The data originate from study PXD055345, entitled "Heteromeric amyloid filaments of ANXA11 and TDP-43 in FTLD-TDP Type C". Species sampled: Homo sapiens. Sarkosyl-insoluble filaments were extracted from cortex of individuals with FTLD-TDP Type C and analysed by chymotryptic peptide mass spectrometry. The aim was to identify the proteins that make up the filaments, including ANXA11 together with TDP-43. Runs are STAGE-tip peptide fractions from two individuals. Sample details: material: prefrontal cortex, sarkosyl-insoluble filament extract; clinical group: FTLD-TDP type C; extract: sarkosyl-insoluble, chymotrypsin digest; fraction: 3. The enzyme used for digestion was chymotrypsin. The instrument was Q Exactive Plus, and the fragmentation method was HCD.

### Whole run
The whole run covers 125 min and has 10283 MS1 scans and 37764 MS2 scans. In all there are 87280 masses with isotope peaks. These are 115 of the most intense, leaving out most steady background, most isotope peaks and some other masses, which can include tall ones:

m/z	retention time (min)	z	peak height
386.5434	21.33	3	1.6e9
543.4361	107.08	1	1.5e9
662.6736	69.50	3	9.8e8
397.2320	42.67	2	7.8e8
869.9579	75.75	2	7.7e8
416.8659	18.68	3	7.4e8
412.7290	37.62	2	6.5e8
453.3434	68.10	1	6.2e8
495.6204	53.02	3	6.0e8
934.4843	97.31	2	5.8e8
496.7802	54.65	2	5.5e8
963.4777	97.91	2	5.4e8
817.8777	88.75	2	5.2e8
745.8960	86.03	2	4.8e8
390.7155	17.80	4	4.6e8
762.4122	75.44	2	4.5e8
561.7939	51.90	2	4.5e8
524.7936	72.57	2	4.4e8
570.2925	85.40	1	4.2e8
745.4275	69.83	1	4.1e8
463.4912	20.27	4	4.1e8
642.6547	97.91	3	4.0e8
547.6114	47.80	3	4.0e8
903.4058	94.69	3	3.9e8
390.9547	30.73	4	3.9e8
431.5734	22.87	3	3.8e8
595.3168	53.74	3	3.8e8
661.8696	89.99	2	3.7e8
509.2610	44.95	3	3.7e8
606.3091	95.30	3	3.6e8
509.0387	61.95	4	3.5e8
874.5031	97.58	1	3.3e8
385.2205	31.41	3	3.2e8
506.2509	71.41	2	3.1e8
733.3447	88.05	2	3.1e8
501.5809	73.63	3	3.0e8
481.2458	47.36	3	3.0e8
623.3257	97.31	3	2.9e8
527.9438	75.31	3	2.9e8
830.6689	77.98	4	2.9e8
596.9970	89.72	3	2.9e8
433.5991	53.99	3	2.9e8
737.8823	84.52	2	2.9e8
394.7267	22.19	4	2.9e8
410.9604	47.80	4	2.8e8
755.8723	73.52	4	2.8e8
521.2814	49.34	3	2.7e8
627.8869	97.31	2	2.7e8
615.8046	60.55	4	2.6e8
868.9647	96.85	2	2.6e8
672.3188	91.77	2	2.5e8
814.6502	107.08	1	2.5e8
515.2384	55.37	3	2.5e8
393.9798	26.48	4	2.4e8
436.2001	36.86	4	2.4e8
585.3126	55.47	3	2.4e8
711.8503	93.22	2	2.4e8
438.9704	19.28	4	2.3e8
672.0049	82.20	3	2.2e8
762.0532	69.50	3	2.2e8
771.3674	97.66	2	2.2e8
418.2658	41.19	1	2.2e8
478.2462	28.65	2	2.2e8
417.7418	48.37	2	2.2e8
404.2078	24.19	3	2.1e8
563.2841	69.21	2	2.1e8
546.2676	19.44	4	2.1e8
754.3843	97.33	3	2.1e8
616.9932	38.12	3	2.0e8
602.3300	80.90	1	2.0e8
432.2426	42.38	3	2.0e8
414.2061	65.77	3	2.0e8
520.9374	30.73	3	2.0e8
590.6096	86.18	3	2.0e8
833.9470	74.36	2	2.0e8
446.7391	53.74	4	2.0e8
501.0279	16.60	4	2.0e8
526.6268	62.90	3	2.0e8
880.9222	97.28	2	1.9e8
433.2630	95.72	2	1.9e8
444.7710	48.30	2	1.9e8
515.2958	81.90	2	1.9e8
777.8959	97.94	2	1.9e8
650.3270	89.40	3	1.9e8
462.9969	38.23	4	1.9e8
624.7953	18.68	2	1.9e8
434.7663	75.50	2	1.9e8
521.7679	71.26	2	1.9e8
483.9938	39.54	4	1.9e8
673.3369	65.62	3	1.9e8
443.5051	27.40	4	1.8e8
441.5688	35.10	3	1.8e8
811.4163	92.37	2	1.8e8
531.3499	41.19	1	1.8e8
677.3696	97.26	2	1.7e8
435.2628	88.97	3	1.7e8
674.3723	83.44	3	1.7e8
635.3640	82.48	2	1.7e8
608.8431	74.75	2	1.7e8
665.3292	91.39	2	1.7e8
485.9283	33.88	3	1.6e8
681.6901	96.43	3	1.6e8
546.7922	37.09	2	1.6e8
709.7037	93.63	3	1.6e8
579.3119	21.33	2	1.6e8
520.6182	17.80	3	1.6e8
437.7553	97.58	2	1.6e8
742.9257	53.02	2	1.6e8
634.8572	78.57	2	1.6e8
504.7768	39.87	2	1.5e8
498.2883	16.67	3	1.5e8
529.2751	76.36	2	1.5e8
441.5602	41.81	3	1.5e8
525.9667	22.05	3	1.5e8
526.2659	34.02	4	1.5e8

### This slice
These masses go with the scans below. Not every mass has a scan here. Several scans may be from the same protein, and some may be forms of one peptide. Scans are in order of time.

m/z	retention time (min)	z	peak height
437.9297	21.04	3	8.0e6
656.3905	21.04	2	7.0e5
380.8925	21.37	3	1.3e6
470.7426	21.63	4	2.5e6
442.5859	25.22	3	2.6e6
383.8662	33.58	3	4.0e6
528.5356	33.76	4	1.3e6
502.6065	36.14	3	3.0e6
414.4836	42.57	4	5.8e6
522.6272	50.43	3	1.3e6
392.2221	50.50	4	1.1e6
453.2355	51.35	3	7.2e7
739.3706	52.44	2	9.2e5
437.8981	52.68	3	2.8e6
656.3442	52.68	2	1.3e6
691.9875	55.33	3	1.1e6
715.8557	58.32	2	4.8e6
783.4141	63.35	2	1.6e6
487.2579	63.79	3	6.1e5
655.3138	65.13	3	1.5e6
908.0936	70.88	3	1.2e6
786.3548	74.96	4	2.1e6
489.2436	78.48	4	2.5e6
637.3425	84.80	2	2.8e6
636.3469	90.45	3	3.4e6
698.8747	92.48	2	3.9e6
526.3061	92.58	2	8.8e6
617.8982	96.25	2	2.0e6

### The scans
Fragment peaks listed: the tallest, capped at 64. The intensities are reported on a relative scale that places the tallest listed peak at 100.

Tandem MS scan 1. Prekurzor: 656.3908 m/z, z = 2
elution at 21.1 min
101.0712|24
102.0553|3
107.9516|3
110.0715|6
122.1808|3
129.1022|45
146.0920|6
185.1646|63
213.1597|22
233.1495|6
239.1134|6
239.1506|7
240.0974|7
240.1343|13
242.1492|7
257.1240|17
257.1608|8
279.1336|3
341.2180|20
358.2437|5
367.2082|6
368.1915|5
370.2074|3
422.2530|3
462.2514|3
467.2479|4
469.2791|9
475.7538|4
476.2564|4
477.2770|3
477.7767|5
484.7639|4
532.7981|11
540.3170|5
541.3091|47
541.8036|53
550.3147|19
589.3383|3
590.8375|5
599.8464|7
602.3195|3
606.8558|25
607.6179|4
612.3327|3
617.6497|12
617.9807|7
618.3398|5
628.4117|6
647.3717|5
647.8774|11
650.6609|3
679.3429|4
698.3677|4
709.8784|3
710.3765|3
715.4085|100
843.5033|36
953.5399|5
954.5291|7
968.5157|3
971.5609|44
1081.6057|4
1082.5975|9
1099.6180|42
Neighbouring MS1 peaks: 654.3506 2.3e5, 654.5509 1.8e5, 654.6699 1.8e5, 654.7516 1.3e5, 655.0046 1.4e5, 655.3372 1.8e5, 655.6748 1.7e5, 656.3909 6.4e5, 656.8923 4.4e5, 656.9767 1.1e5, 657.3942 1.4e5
Best hit: VIQQKPRQTTL 0.99
Protein: Protein piccolo (PCLO, Q9Y6V0)
Assignments: immonium Q at 101.0712, a(2)+ at 185.1646, b(2)+ at 213.1597, y(2)+ at 233.1495, int IQ at 242.1492, int QQ at 257.1240, int QK at 257.1608, b(3)+ at 341.2180, int IQQ at 370.2074, y(7)++ at 422.2530, y(4)+ at 462.2514, b(4)+ at 469.2791, y(8)-H2O++ at 477.2770, y(8)-NH3++ at 477.7767, b(9)++ at 540.3170, y(9)-H2O++ at 541.3091, y(9)-NH3++ at 541.8036, y(9)++ at 550.3147, b(10)++ at 590.8375, y(10)++ at 606.8558, p-NH3++ at 647.8774, y(6)+ at 715.4085, y(7)+ at 843.5033, y(8)-NH3+ at 954.5291, y(8)+ at 971.5609, y(9)-H2O+ at 1081.6057, y(9)-NH3+ at 1082.5975, y(9)+ at 1099.6180

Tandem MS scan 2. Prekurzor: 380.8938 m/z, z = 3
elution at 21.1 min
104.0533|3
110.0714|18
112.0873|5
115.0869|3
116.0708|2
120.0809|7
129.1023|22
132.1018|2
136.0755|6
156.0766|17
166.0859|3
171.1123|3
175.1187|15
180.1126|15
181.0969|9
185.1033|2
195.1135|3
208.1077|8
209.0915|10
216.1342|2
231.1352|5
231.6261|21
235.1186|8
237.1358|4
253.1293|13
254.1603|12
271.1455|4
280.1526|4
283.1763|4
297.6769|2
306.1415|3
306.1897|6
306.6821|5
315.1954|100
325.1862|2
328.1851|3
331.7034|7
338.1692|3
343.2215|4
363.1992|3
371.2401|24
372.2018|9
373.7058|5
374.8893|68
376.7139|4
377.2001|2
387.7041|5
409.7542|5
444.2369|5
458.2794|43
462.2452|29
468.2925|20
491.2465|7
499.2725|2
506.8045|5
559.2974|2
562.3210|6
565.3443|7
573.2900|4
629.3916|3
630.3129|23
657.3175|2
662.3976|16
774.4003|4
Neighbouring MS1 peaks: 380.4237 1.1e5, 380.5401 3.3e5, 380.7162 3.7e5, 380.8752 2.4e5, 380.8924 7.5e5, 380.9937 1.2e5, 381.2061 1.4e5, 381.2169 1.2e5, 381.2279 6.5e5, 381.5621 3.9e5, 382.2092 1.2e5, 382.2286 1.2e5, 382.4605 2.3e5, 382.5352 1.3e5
Best hit: QPPRPPPPVR 0.99
Protein: Vesicular glutamate transporter 1 (SLC17A7, Q9P2U7)
Assignments: immonium R-NH3 at 112.0873, y(1)+ at 175.1187, int PP at 195.1135, b(2)-H2O+ at 208.1077, b(2)-NH3+ at 209.0915, b(4)-H2O++ at 231.1352, b(4)-NH3++ at 231.6261, int PR at 254.1603, b(5)-NH3++ at 280.1526, y(5)++ at 283.1763, b(3)-NH3+ at 306.1415, b(6)-H2O++ at 328.1851, y(6)++ at 331.7034, y(3)+ at 371.2401, p-H2O+++ at 374.8893, b(7)-H2O++ at 376.7139, y(7)++ at 409.7542, y(8)++ at 458.2794, b(4)-NH3+ at 462.2452, y(4)+ at 468.2925, y(9)++ at 506.8045, b(5)-NH3+ at 559.2974, y(5)+ at 565.3443, y(6)+ at 662.3976

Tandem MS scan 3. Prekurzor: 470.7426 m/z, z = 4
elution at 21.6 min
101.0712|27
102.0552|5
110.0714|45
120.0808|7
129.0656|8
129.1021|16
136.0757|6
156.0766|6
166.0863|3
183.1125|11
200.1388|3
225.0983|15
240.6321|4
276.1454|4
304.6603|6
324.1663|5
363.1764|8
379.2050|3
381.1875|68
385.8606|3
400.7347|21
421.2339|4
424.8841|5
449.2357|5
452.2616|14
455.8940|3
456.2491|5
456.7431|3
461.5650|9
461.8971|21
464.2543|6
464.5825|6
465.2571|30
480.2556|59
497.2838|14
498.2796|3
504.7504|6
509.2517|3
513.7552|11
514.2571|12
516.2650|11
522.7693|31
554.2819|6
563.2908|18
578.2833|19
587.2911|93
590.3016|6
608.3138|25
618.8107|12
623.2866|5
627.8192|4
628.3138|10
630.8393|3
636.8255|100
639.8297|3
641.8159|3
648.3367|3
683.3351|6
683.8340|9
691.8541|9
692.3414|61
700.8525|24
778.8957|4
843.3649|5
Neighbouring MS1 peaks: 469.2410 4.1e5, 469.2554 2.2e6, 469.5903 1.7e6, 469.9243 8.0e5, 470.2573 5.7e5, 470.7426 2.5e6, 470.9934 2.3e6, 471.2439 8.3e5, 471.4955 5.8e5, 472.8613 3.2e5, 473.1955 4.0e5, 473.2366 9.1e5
Best hit: HSVGVQVEDEKRHGRF 0.99
Protein: Disks large-associated protein 2 (DLGAP2, Q9P1A6)
Assignments: immonium Q at 101.0712, immonium E at 102.0552, immonium H at 110.0714, immonium F at 120.0808, y(1)+ at 166.0863, b(2)+ at 225.0983, b(5)++ at 240.6321, b(6)++ at 304.6603, b(3)+ at 324.1663, b(4)-H2O+ at 363.1764, y(3)+ at 379.2050, b(4)+ at 381.1875, y(6)++ at 400.7347, y(10)+++ at 424.8841, a(5)+ at 452.2616, y(7)-H2O++ at 456.2491, y(7)-NH3++ at 456.7431, y(7)++ at 465.2571, b(5)+ at 480.2556, y(8)-NH3++ at 514.2571, y(4)+ at 516.2650, y(8)++ at 522.7693, y(9)-H2O++ at 578.2833, y(9)++ at 587.2911, b(6)-H2O+ at 590.3016, b(6)+ at 608.3138, y(10)-H2O++ at 627.8192, y(10)-NH3++ at 628.3138, y(10)++ at 636.8255, y(11)-H2O++ at 691.8541, y(11)-NH3++ at 692.3414, y(11)++ at 700.8525, y(13)++ at 778.8957

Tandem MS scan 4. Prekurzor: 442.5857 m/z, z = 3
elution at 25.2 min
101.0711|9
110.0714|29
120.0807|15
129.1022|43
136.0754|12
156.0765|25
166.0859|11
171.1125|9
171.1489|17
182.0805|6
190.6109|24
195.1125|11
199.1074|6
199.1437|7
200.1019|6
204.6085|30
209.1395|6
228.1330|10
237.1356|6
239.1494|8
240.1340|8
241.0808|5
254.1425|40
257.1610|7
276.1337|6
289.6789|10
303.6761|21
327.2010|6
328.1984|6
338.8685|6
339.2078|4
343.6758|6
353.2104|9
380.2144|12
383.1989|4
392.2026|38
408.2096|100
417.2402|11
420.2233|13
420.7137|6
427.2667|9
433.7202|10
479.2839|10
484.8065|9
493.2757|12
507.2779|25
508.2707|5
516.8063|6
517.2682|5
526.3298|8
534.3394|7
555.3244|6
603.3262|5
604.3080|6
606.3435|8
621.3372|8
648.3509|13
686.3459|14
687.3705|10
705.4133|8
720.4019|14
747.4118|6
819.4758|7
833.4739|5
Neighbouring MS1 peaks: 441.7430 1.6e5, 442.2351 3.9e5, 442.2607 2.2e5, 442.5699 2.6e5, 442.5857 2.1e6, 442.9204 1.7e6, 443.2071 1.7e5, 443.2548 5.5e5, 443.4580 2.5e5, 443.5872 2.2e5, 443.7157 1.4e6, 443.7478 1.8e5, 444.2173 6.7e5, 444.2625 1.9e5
Best hit: RGGHVVVQKAQF 0.99
Protein: Vesicular glutamate transporter 1 (SLC17A7, Q9P2U7)
Assignments: immonium Q at 101.0711, immonium H at 110.0714, immonium F at 120.0807, y(1)+ at 166.0859, int VV-CO at 171.1489, int VV at 199.1437, int AQ at 200.1019, b(4)++ at 204.6085, int HV-CO at 209.1395, int VQ at 228.1330, int HV at 237.1356, b(5)++ at 254.1425, int QK at 257.1610, y(2)-H2O+ at 276.1337, b(6)++ at 303.6761, int VVQ at 327.2010, int QKA at 328.1984, b(7)++ at 353.2104, a(4)+ at 380.2144, b(4)+ at 408.2096, b(8)++ at 417.2402, int VQKA at 427.2667, a(5)+ at 479.2839, y(4)+ at 493.2757, b(5)+ at 507.2779, b(10)++ at 516.8063, y(5)-NH3+ at 604.3080, b(6)+ at 606.3435, y(5)+ at 621.3372, b(7)+ at 705.4133, y(6)+ at 720.4019, y(7)+ at 819.4758, b(8)+ at 833.4739

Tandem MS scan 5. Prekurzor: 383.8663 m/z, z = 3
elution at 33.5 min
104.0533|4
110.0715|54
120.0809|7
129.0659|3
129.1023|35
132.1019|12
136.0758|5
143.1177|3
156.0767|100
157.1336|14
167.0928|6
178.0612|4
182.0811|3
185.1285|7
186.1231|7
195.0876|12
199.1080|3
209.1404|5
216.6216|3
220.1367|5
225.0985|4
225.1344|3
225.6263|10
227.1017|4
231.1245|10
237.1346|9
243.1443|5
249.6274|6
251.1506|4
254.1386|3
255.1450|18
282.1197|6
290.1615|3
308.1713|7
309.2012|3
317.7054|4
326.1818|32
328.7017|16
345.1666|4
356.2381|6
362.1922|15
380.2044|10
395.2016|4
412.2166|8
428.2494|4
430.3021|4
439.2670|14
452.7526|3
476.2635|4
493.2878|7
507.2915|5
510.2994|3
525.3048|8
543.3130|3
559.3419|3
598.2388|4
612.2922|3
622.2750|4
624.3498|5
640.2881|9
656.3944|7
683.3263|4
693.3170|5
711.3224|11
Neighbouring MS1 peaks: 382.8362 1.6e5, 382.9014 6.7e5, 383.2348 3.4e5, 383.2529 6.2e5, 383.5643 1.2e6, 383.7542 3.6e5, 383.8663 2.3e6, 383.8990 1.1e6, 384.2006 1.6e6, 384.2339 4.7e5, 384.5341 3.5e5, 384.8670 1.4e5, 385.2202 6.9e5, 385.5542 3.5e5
Best hit: IGHSMGGAIAVH 0.99
Protein: Protein phosphatase methylesterase 1 (PPME1, Q9Y570)
Assignments: immonium M at 104.0533, immonium H at 110.0715, int GA at 129.0659, a(2)+ at 143.1177, y(1)+ at 156.0767, int AI-CO at 157.1336, int GH-CO at 167.0928, int AI at 185.1285, int GH at 195.0876, y(4)++ at 220.1367, int HS at 225.0985, y(2)-H2O+ at 237.1346, y(2)+ at 255.1450, int GHS at 282.1197, b(3)-H2O+ at 290.1615, b(3)+ at 308.1713, y(3)+ at 326.1818, b(4)+ at 395.2016, y(4)+ at 439.2670, y(5)+ at 510.2994, a(7)+ at 612.2922, b(7)-H2O+ at 622.2750, y(7)+ at 624.3498, b(7)+ at 640.2881, a(8)+ at 683.3263, b(8)-H2O+ at 693.3170, b(8)+ at 711.3224

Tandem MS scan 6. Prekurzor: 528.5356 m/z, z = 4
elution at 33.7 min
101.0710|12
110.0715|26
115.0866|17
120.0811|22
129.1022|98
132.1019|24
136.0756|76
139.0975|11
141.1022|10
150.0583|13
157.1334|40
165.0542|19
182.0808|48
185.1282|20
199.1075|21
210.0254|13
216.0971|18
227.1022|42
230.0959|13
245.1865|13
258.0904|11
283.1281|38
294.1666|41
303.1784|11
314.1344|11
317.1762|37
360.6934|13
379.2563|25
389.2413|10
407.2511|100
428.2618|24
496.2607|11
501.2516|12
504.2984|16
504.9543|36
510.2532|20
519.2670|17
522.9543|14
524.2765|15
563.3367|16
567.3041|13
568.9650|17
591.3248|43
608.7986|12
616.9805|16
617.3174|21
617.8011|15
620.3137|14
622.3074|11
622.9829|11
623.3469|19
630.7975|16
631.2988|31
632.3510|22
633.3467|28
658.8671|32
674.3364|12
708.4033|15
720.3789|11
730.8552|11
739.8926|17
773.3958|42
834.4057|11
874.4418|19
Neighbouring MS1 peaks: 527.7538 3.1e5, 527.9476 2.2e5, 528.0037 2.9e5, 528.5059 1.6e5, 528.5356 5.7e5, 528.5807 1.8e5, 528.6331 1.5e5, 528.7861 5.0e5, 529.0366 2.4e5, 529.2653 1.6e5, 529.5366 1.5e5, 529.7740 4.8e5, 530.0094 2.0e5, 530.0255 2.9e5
Best hit: RHLPESQSSSVRTSDKAIL 0.99
Protein: Disks large-associated protein 2 (DLGAP2, Q9P1A6)
Assignments: immonium Q at 101.0710, immonium H at 110.0715, y(1)+ at 132.1019, y(2)+ at 245.1865, b(2)+ at 294.1666, int PES at 314.1344, b(5)++ at 317.1762, b(6)++ at 360.6934, a(3)+ at 379.2563, b(3)-H2O+ at 389.2413, b(3)+ at 407.2511, b(4)+ at 504.2984, p-NH3++++ at 524.2765, y(16)+++ at 568.9650, b(17)+++ at 622.9829, y(12)-H2O++ at 623.3469, y(12)++ at 632.3510, b(5)+ at 633.3467, b(12)-NH3++ at 674.3364, b(6)+ at 720.3789, y(14)++ at 739.8926, b(15)++ at 834.4057

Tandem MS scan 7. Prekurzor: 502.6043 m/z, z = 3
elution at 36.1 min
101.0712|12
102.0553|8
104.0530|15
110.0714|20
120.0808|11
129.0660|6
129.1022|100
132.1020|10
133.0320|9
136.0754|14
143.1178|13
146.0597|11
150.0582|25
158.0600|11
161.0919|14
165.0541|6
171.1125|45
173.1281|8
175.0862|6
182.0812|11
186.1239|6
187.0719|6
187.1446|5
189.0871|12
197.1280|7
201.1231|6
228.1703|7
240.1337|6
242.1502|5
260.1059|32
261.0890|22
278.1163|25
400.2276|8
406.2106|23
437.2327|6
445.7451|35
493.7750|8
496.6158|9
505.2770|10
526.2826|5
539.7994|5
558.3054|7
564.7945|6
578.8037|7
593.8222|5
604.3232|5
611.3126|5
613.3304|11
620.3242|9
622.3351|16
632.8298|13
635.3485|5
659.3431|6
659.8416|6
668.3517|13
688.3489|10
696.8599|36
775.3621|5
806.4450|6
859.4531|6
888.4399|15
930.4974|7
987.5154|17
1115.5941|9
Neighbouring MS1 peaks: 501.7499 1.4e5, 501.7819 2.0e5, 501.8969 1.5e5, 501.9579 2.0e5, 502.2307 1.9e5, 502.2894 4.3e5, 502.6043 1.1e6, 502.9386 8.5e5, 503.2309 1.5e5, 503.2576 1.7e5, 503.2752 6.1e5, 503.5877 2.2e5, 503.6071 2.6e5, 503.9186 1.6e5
Best hit: LGAGESGKSTIVKQM 0.90
Assignments: immonium Q at 101.0712, immonium E at 102.0553, immonium M at 104.0530, a(2)+ at 143.1178, y(1)+ at 150.0582, b(2)+ at 171.1125, b(3)+ at 242.1502, y(2)-H2O+ at 260.1059, y(2)-NH3+ at 261.0890, y(2)+ at 278.1163, y(3)+ at 406.2106, y(4)+ at 505.2770, y(10)++ at 539.7994, y(11)++ at 604.3232, y(12)++ at 632.8298, y(13)-H2O++ at 659.3431, y(13)-NH3++ at 659.8416, y(13)++ at 668.3517, y(14)-NH3++ at 688.3489, y(14)++ at 696.8599, y(7)+ at 806.4450, b(10)+ at 888.4399

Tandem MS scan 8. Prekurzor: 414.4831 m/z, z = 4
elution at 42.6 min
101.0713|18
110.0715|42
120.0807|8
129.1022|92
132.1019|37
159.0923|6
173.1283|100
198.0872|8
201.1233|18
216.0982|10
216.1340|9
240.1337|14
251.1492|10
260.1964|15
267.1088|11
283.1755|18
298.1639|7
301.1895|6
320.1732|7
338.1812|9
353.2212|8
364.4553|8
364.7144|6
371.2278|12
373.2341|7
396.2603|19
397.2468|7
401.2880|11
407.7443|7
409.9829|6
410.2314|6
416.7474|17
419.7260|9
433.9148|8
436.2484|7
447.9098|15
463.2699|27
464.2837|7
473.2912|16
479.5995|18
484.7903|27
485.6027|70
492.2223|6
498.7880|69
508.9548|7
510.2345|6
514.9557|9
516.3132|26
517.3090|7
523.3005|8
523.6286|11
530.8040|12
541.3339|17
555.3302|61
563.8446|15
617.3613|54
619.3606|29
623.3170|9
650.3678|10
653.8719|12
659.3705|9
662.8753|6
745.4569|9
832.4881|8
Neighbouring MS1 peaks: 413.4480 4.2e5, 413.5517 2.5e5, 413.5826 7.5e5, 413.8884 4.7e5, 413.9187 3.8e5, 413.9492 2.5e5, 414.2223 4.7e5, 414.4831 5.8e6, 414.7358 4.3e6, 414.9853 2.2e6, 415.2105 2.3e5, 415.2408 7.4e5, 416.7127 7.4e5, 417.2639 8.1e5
Best hit: SLHEKDLSKTDRLL 0.99
Protein: Protein piccolo (PCLO, Q9Y6V0)
Assignments: immonium H at 110.0715, y(1)+ at 132.1019, a(2)+ at 173.1283, b(2)+ at 201.1233, int SK at 216.1340, int LH at 251.1492, int HE at 267.1088, b(5)++ at 298.1639, b(3)-H2O+ at 320.1732, b(3)+ at 338.1812, y(12)++++ at 364.4553, y(6)-NH3++ at 364.7144, y(6)++ at 373.2341, y(3)+ at 401.2880, y(7)-H2O++ at 407.7443, p-H2O++++ at 409.9829, p-NH3++++ at 410.2314, y(7)++ at 416.7474, y(8)-H2O++ at 464.2837, y(8)++ at 473.2912, y(12)+++ at 485.6027, int HEKD at 510.2345, y(4)+ at 516.3132, y(13)+++ at 523.3005, y(9)++ at 530.8040, y(5)+ at 617.3613, y(11)-H2O++ at 650.3678, y(11)++ at 659.3705, y(6)+ at 745.4569, y(7)+ at 832.4881

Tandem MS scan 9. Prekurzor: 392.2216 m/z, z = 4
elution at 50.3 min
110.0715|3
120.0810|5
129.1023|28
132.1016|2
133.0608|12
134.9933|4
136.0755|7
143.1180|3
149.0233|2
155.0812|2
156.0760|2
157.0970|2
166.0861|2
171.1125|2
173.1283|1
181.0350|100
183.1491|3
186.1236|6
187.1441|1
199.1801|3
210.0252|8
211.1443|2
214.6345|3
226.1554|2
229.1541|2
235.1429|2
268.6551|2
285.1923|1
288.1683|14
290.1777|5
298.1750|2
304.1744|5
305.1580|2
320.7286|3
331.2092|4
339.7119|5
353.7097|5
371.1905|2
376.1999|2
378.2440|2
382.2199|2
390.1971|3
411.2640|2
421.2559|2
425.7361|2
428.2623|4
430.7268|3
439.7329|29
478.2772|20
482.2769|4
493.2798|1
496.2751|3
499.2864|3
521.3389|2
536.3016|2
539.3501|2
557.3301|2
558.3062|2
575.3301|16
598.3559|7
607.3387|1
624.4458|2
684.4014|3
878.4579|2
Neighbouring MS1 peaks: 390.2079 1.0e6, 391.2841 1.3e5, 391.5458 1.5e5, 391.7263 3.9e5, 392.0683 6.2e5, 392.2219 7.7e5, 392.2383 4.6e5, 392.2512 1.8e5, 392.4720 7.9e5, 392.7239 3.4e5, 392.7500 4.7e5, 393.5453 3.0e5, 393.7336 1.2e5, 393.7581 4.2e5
Best hit: GRKGHAVGDIPGVRF 0.99
Protein: Small ribosomal subunit protein uS12 (RPS23, P62266)
Assignments: immonium H at 110.0715, immonium F at 120.0810, y(1)+ at 166.0861, b(5)++ at 268.6551, y(5)++ at 288.1683, b(6)++ at 304.1744, y(2)-NH3+ at 305.1580, b(7)++ at 353.7097, b(8)++ at 382.2199, y(3)+ at 421.2559, b(9)++ at 439.7329, y(4)+ at 478.2772, b(10)++ at 496.2751, b(5)+ at 536.3016, y(5)-NH3+ at 558.3062, y(5)+ at 575.3301, b(6)+ at 607.3387, b(9)+ at 878.4579

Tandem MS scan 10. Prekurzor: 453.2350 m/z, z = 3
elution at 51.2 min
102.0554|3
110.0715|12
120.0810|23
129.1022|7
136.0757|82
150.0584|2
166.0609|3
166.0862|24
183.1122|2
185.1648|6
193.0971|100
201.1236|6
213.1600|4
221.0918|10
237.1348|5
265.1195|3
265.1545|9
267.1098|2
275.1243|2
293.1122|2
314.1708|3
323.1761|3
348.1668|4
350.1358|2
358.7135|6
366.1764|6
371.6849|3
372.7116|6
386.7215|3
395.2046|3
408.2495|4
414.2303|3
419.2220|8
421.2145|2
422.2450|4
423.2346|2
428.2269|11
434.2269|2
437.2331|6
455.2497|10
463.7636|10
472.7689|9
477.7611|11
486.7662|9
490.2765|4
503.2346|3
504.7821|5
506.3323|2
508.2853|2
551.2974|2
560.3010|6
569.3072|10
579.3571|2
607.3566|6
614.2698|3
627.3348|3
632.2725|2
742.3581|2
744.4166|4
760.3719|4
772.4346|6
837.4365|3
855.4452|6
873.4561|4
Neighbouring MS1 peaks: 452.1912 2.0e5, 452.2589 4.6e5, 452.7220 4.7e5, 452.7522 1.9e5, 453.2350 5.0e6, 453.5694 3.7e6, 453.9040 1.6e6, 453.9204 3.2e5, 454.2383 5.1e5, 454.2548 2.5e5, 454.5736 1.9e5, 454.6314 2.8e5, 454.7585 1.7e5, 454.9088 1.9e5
Best hit: VHYGGVIFYGVF 0.40
Protein: Vesicular glutamate transporter 1 (SLC17A7, Q9P2U7), if the peptide is right
Assignments: immonium H at 110.0715, immonium F at 120.0810, immonium Y at 136.0757, y(1)+ at 166.0862, b(2)+ at 237.1348, y(2)+ at 265.1545, b(8)-H2O++ at 428.2269, b(8)++ at 437.2331, b(8)-H2O+ at 855.4452, b(8)+ at 873.4561

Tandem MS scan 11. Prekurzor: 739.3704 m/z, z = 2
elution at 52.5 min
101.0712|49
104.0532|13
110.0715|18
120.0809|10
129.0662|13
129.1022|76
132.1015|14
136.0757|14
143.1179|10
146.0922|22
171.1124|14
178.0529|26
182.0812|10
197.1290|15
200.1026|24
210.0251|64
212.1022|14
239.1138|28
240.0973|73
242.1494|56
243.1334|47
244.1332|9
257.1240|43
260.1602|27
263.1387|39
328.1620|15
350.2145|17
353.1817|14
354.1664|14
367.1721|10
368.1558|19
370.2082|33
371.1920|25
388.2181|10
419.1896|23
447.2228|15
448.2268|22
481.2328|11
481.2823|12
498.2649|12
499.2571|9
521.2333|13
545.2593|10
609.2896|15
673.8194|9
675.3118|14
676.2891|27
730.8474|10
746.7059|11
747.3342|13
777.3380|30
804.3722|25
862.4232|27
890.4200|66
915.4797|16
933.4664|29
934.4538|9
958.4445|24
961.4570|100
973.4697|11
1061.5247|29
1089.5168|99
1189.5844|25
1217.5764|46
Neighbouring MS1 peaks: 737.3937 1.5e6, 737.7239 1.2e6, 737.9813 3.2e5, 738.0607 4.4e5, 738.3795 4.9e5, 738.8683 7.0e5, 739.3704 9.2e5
Best hit: MMRQETLAQQQL with an M+1 precursor 0.99
Protein: Protein piccolo (PCLO, Q9Y6V0)
Assignments: immonium Q at 101.0712, immonium M at 104.0532, y(1)+ at 132.1015, y(2)-H2O+ at 242.1494, y(2)-NH3+ at 243.1334, y(2)+ at 260.1602, int AQQ at 328.1620, y(3)-H2O+ at 370.2082, y(3)-NH3+ at 371.1920, y(3)+ at 388.2181, b(3)+ at 419.1896, b(8)++ at 481.2328, y(4)-H2O+ at 498.2649, b(9)++ at 545.2593, b(10)++ at 609.2896, b(5)+ at 676.2891, b(6)+ at 777.3380, a(7)+ at 862.4232, b(7)+ at 890.4200, a(8)+ at 933.4664, b(8)+ at 961.4570, a(9)+ at 1061.5247, b(9)+ at 1089.5168, a(10)+ at 1189.5844, b(10)+ at 1217.5764

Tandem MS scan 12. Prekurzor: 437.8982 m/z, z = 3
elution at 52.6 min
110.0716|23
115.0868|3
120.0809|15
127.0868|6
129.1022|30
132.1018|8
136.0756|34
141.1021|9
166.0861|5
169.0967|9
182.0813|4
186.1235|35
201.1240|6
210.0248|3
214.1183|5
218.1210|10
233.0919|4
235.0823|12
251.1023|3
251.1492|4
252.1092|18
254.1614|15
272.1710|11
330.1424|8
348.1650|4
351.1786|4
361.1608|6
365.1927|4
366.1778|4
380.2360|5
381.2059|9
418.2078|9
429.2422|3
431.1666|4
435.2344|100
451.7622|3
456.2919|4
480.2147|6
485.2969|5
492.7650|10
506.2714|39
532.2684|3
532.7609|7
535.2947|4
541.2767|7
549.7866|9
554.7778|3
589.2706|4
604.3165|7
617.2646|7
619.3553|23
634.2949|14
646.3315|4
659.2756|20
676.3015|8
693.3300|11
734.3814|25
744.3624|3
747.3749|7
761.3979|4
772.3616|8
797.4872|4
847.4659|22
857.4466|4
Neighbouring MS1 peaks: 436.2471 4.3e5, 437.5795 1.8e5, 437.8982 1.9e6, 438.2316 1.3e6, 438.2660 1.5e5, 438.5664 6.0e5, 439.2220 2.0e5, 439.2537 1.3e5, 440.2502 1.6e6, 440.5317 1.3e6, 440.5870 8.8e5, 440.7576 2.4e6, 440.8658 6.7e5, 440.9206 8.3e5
Best hit: NVNHLDIAPRY 0.99
Protein: Vesicular glutamate transporter 1 (SLC17A7, Q9P2U7) (or a close relative)
Assignments: immonium H at 110.0716, immonium Y at 136.0756, int AP-CO at 141.1021, int AP at 169.0967, y(1)+ at 182.0813, a(2)+ at 186.1235, b(2)+ at 214.1183, y(3)++ at 218.1210, int HL at 251.1492, int NH at 252.1092, int PR at 254.1614, int VNH at 351.1786, int NHL at 365.1927, int HLD at 366.1778, y(3)-NH3+ at 418.2078, y(3)+ at 435.2344, y(8)++ at 492.7650, y(4)+ at 506.2714, y(9)-NH3++ at 541.2767, y(9)++ at 549.7866, y(5)+ at 619.3553, b(6)-NH3+ at 676.3015, b(6)+ at 693.3300, y(6)+ at 734.3814, y(7)+ at 847.4659

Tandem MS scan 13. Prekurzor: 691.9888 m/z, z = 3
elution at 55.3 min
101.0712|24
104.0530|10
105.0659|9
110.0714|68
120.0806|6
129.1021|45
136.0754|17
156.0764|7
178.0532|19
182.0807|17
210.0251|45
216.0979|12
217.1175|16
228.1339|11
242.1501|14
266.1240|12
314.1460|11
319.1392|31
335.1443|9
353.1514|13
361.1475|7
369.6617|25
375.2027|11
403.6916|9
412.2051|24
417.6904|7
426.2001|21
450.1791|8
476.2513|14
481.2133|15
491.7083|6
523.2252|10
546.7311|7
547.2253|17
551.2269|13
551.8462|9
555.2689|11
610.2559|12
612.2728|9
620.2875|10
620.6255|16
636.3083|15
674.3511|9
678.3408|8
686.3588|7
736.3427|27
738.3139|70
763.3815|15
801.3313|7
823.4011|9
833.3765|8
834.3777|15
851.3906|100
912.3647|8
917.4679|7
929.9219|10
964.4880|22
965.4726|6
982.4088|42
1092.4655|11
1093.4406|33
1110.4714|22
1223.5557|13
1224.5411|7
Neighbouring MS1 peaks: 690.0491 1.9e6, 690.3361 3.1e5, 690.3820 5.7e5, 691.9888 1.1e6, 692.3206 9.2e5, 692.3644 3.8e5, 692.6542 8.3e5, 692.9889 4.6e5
Best hit: SQHQEQIIQMN[Deamidated]GKTMHY 0.99
Protein: Protein piccolo (PCLO, Q9Y6V0)
Assignments: immonium Q at 101.0712, immonium M at 104.0530, immonium H at 110.0714, immonium Y at 136.0754, y(1)+ at 182.0807, b(2)+ at 216.0979, int QI at 242.1501, int QH at 266.1240, y(2)+ at 319.1392, b(3)-H2O+ at 335.1443, b(3)+ at 353.1514, b(6)-NH3++ at 361.1475, b(6)++ at 369.6617, b(7)-NH3++ at 417.6904, b(7)++ at 426.2001, y(3)+ at 450.1791, b(4)+ at 481.2133, y(8)++ at 491.7083, int QHQE at 523.2252, y(9)-H2O++ at 546.7311, y(9)-NH3++ at 547.2253, y(4)+ at 551.2269, b(5)+ at 610.2559, y(10)++ at 612.2728, y(15)+++ at 620.2875, y(15)+++ 13C at 620.6255, y(6)+ at 736.3427, b(6)+ at 738.3139, a(7)+ at 823.4011, b(7)-NH3+ at 834.3777, b(7)+ at 851.3906, y(15)++ at 929.9219, b(8)+ at 964.4880, y(8)+ at 982.4088, y(9)-H2O+ at 1092.4655, y(9)-NH3+ at 1093.4406, y(9)+ at 1110.4714, y(10)+ at 1223.5557

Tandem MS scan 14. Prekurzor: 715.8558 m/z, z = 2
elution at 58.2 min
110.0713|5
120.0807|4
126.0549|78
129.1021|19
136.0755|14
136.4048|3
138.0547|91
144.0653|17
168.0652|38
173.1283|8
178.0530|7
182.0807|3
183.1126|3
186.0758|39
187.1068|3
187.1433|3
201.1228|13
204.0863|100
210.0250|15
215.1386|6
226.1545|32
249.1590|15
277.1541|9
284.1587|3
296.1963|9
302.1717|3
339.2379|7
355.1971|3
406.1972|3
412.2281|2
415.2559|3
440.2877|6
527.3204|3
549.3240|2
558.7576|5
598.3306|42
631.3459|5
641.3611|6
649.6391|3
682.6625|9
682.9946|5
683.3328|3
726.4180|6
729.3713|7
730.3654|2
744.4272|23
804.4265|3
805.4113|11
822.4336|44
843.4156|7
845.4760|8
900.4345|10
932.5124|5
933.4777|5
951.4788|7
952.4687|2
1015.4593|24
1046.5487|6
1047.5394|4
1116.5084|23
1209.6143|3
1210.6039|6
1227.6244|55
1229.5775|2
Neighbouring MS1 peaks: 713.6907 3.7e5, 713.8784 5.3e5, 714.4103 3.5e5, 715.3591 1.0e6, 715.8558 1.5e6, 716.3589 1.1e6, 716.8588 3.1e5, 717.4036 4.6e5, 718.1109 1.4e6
Best hit: YLEPKITSNY + O-linked sugar of composition HexNAc1 (+203.079 Da) (site open) 0.90
Protein: Protein piccolo (PCLO, Q9Y6V0)
Assignments: immonium Y at 136.0755, HexNAc fragment at 138.0547, HexNAc fragment at 144.0653, HexNAc-2H2O at 168.0652, y(1)+ at 182.0807, HexNAc-H2O at 186.0758, int IT-CO at 187.1433, HexNAc at 204.0863, int IT at 215.1386, int PK at 226.1545, a(2)+ at 249.1590, b(2)+ at 277.1541, int ITS-H2O at 284.1587, int ITS at 302.1717, int PKI at 339.2379, int EPK at 355.1971, b(3)+ at 406.1972, int PKIT at 440.2877, int PKITS at 527.3204, b(5)+ at 631.3459, int PKITSN at 641.3611, b(6)-H2O+ at 726.4180, b(6)+ at 744.4272, y(7)-H2O+ at 804.4265, y(7)-NH3+ at 805.4113, y(7)+ at 822.4336, b(7)+ at 845.4760, b(8)+ at 932.5124, y(8)+ at 951.4788, b(9)+ at 1046.5487, y(9)-NH3+ at 1047.5394, Y0+ at 1227.6244

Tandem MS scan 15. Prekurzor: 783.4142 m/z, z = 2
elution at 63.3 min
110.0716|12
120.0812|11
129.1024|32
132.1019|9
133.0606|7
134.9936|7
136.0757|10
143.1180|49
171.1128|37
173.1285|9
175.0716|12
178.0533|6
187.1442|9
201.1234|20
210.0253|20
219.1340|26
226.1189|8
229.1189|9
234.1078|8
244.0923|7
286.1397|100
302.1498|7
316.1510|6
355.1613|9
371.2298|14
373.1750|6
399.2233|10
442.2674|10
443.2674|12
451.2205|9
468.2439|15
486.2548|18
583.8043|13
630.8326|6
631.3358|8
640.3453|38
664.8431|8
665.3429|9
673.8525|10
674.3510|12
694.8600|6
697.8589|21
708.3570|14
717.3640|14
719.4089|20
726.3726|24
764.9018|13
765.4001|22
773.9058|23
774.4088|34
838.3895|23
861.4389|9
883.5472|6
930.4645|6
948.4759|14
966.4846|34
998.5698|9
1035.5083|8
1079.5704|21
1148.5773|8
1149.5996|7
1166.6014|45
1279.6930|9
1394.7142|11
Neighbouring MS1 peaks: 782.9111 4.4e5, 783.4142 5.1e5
Best hit: GLDLSIKRDSSSSSL with an M+1 precursor 0.99
Protein: Protein piccolo (PCLO, Q9Y6V0)
Assignments: y(1)+ at 132.1019, a(2)+ at 143.1180, b(2)+ at 171.1128, int SS at 175.0716, y(2)-H2O+ at 201.1234, y(2)+ at 219.1340, int LD at 229.1189, b(3)+ at 286.1397, int DLS at 316.1510, a(4)+ at 371.2298, b(4)+ at 399.2233, b(8)++ at 442.2674, b(5)-H2O+ at 468.2439, b(5)+ at 486.2548, y(11)++ at 583.8043, y(12)-H2O++ at 631.3358, y(12)++ at 640.3453, b(13)-H2O++ at 664.8431, b(13)-H2O++ 13C at 665.3429, b(13)++ at 673.8525, b(13)++ 13C at 674.3510, y(13)++ at 697.8589, b(14)-H2O++ at 708.3570, b(14)++ at 717.3640, p-H2O++ at 773.9058, p-H2O++ 13C at 774.4088, y(8)+ at 838.3895, y(9)-H2O+ at 948.4759, y(9)+ at 966.4846, b(9)+ at 998.5698, y(10)+ at 1079.5704, y(11)+ at 1166.6014, y(12)+ at 1279.6930, y(13)+ at 1394.7142

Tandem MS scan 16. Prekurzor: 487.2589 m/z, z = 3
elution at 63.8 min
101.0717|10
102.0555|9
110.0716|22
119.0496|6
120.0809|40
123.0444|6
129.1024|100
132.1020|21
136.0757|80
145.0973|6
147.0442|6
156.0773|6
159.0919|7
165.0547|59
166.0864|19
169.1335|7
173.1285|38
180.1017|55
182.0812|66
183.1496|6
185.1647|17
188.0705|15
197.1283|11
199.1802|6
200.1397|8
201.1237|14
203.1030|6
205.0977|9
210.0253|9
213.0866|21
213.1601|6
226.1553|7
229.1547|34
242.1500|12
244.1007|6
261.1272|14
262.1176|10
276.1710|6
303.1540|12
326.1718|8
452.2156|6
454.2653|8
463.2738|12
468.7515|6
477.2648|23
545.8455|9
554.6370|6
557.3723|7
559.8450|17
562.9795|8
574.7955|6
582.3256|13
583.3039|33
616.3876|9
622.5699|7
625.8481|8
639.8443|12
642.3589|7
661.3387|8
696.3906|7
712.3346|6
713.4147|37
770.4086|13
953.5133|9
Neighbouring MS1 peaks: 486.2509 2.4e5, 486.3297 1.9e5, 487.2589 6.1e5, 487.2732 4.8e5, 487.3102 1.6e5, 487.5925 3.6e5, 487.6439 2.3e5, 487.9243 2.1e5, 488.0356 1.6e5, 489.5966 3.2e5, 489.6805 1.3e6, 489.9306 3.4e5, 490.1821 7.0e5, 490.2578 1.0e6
Best hit: KFKSPDHLPDLY 0.80
Protein: Protein piccolo (PCLO, Q9Y6V0), if the peptide is right
Assignments: immonium H at 110.0716, immonium F at 120.0809, immonium Y at 136.0757, y(1)+ at 182.0812, b(2)+ at 276.1710, int LPD at 326.1718, b(8)-NH3++ at 468.7515, b(8)++ at 477.2648, b(10)-NH3++ at 574.7955, b(10)++ at 583.3039, b(11)++ at 639.8443, b(8)+ at 953.5133

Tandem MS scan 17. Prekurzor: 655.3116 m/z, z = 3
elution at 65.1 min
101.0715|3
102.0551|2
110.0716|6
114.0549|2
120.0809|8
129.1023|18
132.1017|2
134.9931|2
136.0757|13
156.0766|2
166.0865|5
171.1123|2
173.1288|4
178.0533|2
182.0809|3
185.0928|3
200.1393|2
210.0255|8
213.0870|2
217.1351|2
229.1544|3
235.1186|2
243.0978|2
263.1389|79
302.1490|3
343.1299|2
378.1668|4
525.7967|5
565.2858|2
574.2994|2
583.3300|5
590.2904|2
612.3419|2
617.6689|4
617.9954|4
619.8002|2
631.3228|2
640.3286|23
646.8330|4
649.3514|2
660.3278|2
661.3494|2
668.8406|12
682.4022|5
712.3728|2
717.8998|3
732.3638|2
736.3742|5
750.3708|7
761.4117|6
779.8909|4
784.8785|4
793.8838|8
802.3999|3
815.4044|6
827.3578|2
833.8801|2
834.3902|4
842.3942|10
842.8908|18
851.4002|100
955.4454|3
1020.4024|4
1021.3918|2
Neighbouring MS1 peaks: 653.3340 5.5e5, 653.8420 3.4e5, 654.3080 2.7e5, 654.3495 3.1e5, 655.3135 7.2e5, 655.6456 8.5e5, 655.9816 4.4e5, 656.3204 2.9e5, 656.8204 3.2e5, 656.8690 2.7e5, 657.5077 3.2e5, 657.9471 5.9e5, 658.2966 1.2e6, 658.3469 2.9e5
Best hit: QARNLVPRDNN[Deamidated]GYSDPF 0.85; alternatively QARNLVPRDN[Deamidated]NGYSDPF 0.10
Protein: Protein piccolo (PCLO, Q9Y6V0)
Assignments (first sequence): a(1)+ at 101.0715, immonium F at 120.0809, immonium Y at 136.0757, y(1)+ at 166.0865, int DP-CO at 185.0928, int DP at 213.0870, y(2)+ at 263.1389, y(3)+ at 378.1668, b(9)++ at 525.7967, b(10)-NH3++ at 574.2994, b(5)+ at 583.3300, b(11)-H2O++ at 631.3228, b(11)++ at 640.3286, b(12)-NH3++ at 660.3278, b(12)++ at 668.8406, b(6)+ at 682.4022, b(13)++ at 750.3708, b(14)-H2O++ at 784.8785, b(14)++ at 793.8838, b(15)-H2O++ at 842.3942, b(15)-NH3++ at 842.8908, b(15)++ at 851.4002

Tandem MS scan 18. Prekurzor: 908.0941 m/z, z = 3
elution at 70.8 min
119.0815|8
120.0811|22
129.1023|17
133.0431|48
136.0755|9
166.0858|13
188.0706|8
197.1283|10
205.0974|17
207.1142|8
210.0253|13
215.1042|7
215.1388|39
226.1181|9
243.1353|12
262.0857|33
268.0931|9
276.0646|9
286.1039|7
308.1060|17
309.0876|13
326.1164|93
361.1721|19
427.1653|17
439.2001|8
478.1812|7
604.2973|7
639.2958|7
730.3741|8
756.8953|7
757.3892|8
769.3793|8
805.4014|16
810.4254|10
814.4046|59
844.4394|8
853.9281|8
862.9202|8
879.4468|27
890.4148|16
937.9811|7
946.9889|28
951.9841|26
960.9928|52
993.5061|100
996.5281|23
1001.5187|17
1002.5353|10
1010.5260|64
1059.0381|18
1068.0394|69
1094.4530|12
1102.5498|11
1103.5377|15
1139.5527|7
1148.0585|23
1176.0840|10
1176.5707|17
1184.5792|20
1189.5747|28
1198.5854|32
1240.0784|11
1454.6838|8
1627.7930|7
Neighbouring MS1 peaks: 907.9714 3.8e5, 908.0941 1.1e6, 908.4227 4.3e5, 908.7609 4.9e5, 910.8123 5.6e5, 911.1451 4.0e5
Best hit: ELSADGRPVTTQTRDPPVVDC[Carbamidomethyl]TC[Carbamidomethyl]F with an M+1 precursor 0.90
Protein: Vesicular glutamate transporter 1 (SLC17A7, Q9P2U7)
Assignments: immonium F at 120.0811, immonium C(cam) at 133.0431, y(1)+ at 166.0858, int PV at 197.1283, int VD at 215.1042, a(2)+ at 215.1388, b(2)+ at 243.1353, int C[Carbamidomethyl]T at 262.0857, int DC[Carbamidomethyl] at 276.0646, y(2)-H2O+ at 308.1060, y(2)+ at 326.1164, y(3)+ at 427.1653, b(14)++ at 756.8953, b(15)-H2O++ at 805.4014, b(15)++ at 814.4046, b(16)-H2O++ at 853.9281, b(16)++ at 862.9202, b(18)-H2O++ at 951.9841, b(18)++ at 960.9928, b(19)-H2O++ at 1001.5187, b(19)++ at 1010.5260, b(20)-H2O++ at 1059.0381, b(20)++ at 1068.0394, y(9)+ at 1094.4530, y(19)++ at 1103.5377, b(21)-NH3++ at 1139.5527, b(21)++ at 1148.0585, b(22)-H2O++ at 1189.5747, b(22)++ at 1198.5854, y(22)++ at 1240.0784, b(15)+ at 1627.7930

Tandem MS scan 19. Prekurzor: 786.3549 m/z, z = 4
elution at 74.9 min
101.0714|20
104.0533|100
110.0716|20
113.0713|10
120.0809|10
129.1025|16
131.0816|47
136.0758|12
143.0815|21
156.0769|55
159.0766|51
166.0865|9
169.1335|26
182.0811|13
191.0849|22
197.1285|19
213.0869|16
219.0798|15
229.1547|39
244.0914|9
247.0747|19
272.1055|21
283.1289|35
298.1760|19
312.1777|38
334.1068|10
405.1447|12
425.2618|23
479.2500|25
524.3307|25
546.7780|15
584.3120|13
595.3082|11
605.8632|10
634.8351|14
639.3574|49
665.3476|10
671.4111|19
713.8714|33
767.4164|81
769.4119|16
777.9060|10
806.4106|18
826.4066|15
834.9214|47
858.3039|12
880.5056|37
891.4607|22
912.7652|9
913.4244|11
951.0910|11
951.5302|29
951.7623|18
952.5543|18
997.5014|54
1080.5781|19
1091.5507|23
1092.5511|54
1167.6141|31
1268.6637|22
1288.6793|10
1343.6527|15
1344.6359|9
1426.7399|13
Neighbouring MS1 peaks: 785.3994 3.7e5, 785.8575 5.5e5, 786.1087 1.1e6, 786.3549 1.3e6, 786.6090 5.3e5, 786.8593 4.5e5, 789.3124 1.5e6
Best hit: unknown

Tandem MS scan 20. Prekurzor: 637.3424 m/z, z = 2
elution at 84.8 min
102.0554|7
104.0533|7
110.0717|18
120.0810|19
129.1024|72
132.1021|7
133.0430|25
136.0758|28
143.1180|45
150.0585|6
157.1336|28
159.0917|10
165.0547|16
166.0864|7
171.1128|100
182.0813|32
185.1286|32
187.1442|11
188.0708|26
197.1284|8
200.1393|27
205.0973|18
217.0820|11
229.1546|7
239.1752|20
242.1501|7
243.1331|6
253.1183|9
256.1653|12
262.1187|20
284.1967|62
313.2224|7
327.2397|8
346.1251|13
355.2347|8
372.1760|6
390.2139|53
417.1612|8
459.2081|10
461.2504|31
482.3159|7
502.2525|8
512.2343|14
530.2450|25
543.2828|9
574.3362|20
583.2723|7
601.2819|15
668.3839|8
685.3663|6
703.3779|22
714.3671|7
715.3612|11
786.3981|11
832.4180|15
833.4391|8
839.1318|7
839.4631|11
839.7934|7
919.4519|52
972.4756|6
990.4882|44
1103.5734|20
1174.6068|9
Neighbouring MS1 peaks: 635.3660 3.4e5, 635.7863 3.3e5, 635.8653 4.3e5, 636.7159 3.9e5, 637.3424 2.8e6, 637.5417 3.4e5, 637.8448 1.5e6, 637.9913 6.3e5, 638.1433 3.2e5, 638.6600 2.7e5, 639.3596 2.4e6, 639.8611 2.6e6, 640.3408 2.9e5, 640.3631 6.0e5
Best hit: VALASEELAKGW 0.99
Protein: Extended synaptotagmin-2 (ESYT2, A0FGR8)
Assignments: immonium E at 102.0554, a(2)+ at 143.1180, int AL-CO at 157.1336, immonium W at 159.0917, b(2)+ at 171.1128, int AL at 185.1286, int AK at 200.1393, y(1)+ at 205.0973, int SE at 217.0820, int EL at 243.1331, int ALA at 256.1653, y(2)+ at 262.1187, b(3)+ at 284.1967, int LAK at 313.2224, a(4)+ at 327.2397, int SEE at 346.1251, b(4)+ at 355.2347, int EEL at 372.1760, y(3)+ at 390.2139, int ASEE at 417.1612, int SEEL at 459.2081, y(4)+ at 461.2504, y(10)-H2O++ at 543.2828, y(5)+ at 574.3362, y(6)-H2O+ at 685.3663, y(6)+ at 703.3779, y(7)+ at 832.4180, y(8)+ at 919.4519, y(9)-H2O+ at 972.4756, y(9)+ at 990.4882, y(10)+ at 1103.5734, y(11)+ at 1174.6068

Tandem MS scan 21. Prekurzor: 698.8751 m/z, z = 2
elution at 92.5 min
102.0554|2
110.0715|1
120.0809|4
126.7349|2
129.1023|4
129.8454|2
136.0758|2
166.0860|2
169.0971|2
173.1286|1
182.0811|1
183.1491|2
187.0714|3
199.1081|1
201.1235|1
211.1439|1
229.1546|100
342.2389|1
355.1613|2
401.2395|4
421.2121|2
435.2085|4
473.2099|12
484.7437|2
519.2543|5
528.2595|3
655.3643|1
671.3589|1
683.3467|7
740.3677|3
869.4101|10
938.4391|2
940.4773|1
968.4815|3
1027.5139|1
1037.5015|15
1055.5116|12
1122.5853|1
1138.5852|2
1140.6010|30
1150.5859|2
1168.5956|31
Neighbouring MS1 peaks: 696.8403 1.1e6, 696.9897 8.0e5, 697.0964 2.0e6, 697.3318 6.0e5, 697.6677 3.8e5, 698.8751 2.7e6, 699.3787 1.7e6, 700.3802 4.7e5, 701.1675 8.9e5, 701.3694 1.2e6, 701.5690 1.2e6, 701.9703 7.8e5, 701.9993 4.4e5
Best hit: SRNDPIGEVSIPL 0.99
Protein: Synaptotagmin-7 (SYT7, O43581)
Assignments: immonium E at 102.0554, int SI-CO at 173.1286, int GE at 187.0714, int SI at 201.1235, y(2)-H2O+ at 211.1439, y(2)+ at 229.1546, y(3)+ at 342.2389, b(8)++ at 435.2085, b(4)+ at 473.2099, b(9)++ at 484.7437, b(10)-H2O++ at 519.2543, b(10)++ at 528.2595, y(12)++ at 655.3643, b(6)+ at 683.3467, b(7)+ at 740.3677, b(8)+ at 869.4101, b(9)+ at 968.4815, a(10)+ at 1027.5139, b(10)-H2O+ at 1037.5015, b(10)+ at 1055.5116, a(11)+ at 1140.6010, b(11)-H2O+ at 1150.5859, b(11)+ at 1168.5956

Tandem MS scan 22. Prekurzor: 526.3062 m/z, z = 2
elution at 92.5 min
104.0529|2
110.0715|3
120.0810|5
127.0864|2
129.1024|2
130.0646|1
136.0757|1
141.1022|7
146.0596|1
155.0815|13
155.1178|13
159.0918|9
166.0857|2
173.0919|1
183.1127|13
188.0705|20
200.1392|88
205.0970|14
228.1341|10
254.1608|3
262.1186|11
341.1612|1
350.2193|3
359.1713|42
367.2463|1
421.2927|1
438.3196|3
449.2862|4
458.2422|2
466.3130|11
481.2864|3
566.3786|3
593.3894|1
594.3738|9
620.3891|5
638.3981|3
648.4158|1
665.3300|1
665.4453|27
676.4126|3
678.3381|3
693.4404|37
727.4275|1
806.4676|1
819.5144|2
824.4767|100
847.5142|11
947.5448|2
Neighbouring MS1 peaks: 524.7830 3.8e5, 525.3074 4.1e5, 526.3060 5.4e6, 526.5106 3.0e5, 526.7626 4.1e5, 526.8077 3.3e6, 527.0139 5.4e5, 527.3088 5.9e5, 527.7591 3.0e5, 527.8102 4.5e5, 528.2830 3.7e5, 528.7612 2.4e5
Best hit: NIPRLVPGW 0.90
Protein: Isocitrate dehydrogenase [NADP], mitochondrial (IDH2, P48735)
Assignments: int PG-CO at 127.0864, int PG at 155.0815, immonium W at 159.0918, a(2)+ at 200.1392, y(1)+ at 205.0970, b(2)+ at 228.1341, int PR at 254.1608, y(2)+ at 262.1186, y(3)-H2O+ at 341.1612, y(3)+ at 359.1713, int IPR at 367.2463, y(4)+ at 458.2422, int PRLV at 466.3130, b(4)+ at 481.2864, a(5)+ at 566.3786, b(5)+ at 594.3738, int PRLVPG at 620.3891, a(6)+ at 665.4453, b(6)-NH3+ at 676.4126, b(6)+ at 693.4404, y(6)+ at 727.4275, a(8)+ at 819.5144, y(7)+ at 824.4767, b(8)+ at 847.5142

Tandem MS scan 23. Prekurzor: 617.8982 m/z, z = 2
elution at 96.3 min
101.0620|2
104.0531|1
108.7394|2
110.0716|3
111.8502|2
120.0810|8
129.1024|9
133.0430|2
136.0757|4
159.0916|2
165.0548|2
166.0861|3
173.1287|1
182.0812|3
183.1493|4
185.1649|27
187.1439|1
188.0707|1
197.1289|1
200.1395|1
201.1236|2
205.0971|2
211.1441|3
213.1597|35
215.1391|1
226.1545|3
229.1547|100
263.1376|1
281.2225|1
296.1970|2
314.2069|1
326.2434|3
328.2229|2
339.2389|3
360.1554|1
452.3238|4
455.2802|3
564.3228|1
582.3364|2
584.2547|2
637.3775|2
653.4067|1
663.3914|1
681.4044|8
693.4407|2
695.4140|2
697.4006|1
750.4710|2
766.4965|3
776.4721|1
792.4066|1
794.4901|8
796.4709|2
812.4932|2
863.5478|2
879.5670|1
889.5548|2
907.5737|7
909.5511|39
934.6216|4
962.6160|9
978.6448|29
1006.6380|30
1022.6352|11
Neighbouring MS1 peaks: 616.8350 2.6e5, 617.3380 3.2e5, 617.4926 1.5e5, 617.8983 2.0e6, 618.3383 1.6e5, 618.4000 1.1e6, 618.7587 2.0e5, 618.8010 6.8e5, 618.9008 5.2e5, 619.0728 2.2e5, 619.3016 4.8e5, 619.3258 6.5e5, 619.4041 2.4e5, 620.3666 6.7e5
Best hit: LVLPNRITVPL 0.98
Protein: Extended synaptotagmin-2 (ESYT2, A0FGR8)
Assignments: int TV-CO at 173.1287, a(2)+ at 185.1649, int IT-CO at 187.1439, int VP at 197.1289, int TV at 201.1236, y(2)-H2O+ at 211.1441, b(2)+ at 213.1597, int IT at 215.1391, y(2)+ at 229.1547, int ITV-H2O at 296.1970, int ITV at 314.2069, b(3)+ at 326.2434, y(3)+ at 328.2229, y(8)++ at 455.2802, int PNRIT at 582.3364, int PNRITV at 681.4044, b(6)+ at 693.4407, y(7)-H2O+ at 794.4901, y(7)+ at 812.4932, b(8)-H2O+ at 889.5548, b(8)+ at 907.5737, y(8)+ at 909.5511, a(9)+ at 978.6448, b(9)+ at 1006.6380, y(9)+ at 1022.6352

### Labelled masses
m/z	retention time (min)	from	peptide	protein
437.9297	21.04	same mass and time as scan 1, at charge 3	VIQQKPRQTTL	PCLO
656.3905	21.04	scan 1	VIQQKPRQTTL	PCLO
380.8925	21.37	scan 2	QPPRPPPPVR	SLC17A7
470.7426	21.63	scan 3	HSVGVQVEDEKRHGRF	DLGAP2
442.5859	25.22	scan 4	RGGHVVVQKAQF	SLC17A7
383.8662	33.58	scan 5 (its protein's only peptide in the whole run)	IGHSMGGAIAVH	PPME1 (rests on one peptide)
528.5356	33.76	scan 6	RHLPESQSSSVRTSDKAIL	DLGAP2
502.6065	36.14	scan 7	LGAGESGKSTIVKQM	-
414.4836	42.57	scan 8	SLHEKDLSKTDRLL	PCLO
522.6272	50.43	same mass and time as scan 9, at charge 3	GRKGHAVGDIPGVRF	RPS23
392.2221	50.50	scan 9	GRKGHAVGDIPGVRF	RPS23
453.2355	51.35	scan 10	VHYGGVIFYGVF (only a guess)	SLC17A7, if the peptide is right
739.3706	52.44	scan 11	MMRQETLAQQQL with an M+1 precursor	PCLO
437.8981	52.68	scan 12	NVNHLDIAPRY	SLC17A7 (or a close relative)
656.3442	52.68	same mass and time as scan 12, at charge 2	NVNHLDIAPRY	SLC17A7 (or a close relative)
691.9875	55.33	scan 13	SQHQEQIIQMN[Deamidated]GKTMHY	PCLO
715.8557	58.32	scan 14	YLEPKITSNY, carrying O-linked sugar of composition HexNAc1 (+203.079 Da) at an undetermined site	PCLO
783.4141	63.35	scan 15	GLDLSIKRDSSSSSL with an M+1 precursor	PCLO
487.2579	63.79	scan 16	KFKSPDHLPDLY (uncertain)	PCLO, if the peptide is right
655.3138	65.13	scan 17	QARNLVPRDNN[Deamidated]GYSDPF (site uncertain)	PCLO
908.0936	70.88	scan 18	ELSADGRPVTTQTRDPPVVDC[Carbamidomethyl]TC[Carbamidomethyl]F with an M+1 precursor	SLC17A7
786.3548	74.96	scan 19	unassigned	-
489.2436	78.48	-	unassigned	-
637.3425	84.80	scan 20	VALASEELAKGW	ESYT2
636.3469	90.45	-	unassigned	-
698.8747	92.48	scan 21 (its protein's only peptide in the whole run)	SRNDPIGEVSIPL	SYT7 (rests on one peptide)
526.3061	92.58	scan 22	NIPRLVPGW	IDH2
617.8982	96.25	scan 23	LVLPNRITVPL	ESYT2

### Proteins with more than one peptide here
- Scans 1, 8, 11, 13, 14, 15 and 17: 7 peptides of Protein piccolo (PCLO, Q9Y6V0). These scans cover residues 3280-3291, 3958-3978, 4067-4080, 4300-4314, 4474-4490 and 4715-4731 of its 5142 residues. Scan 16 may belong here too.
- Scans 2, 4, 12 and 18: 4 peptides of Vesicular glutamate transporter 1 (SLC17A7, Q9P2U7). These scans cover residues 34-57, 98-109, 423-433 and 549-558 of its 560 residues. 1 of the peptides could also come from a close relative. Scan 10 may belong here too.
- Scans 3 and 6: 2 peptides of Disks large-associated protein 2 (DLGAP2, Q9P1A6). These scans cover residues 683-701 and 751-766 of its 1054 residues.
- Scans 20 and 23: 2 peptides of Extended synaptotagmin-2 (ESYT2, A0FGR8). These scans cover residues 359-369 and 893-904 of its 921 residues.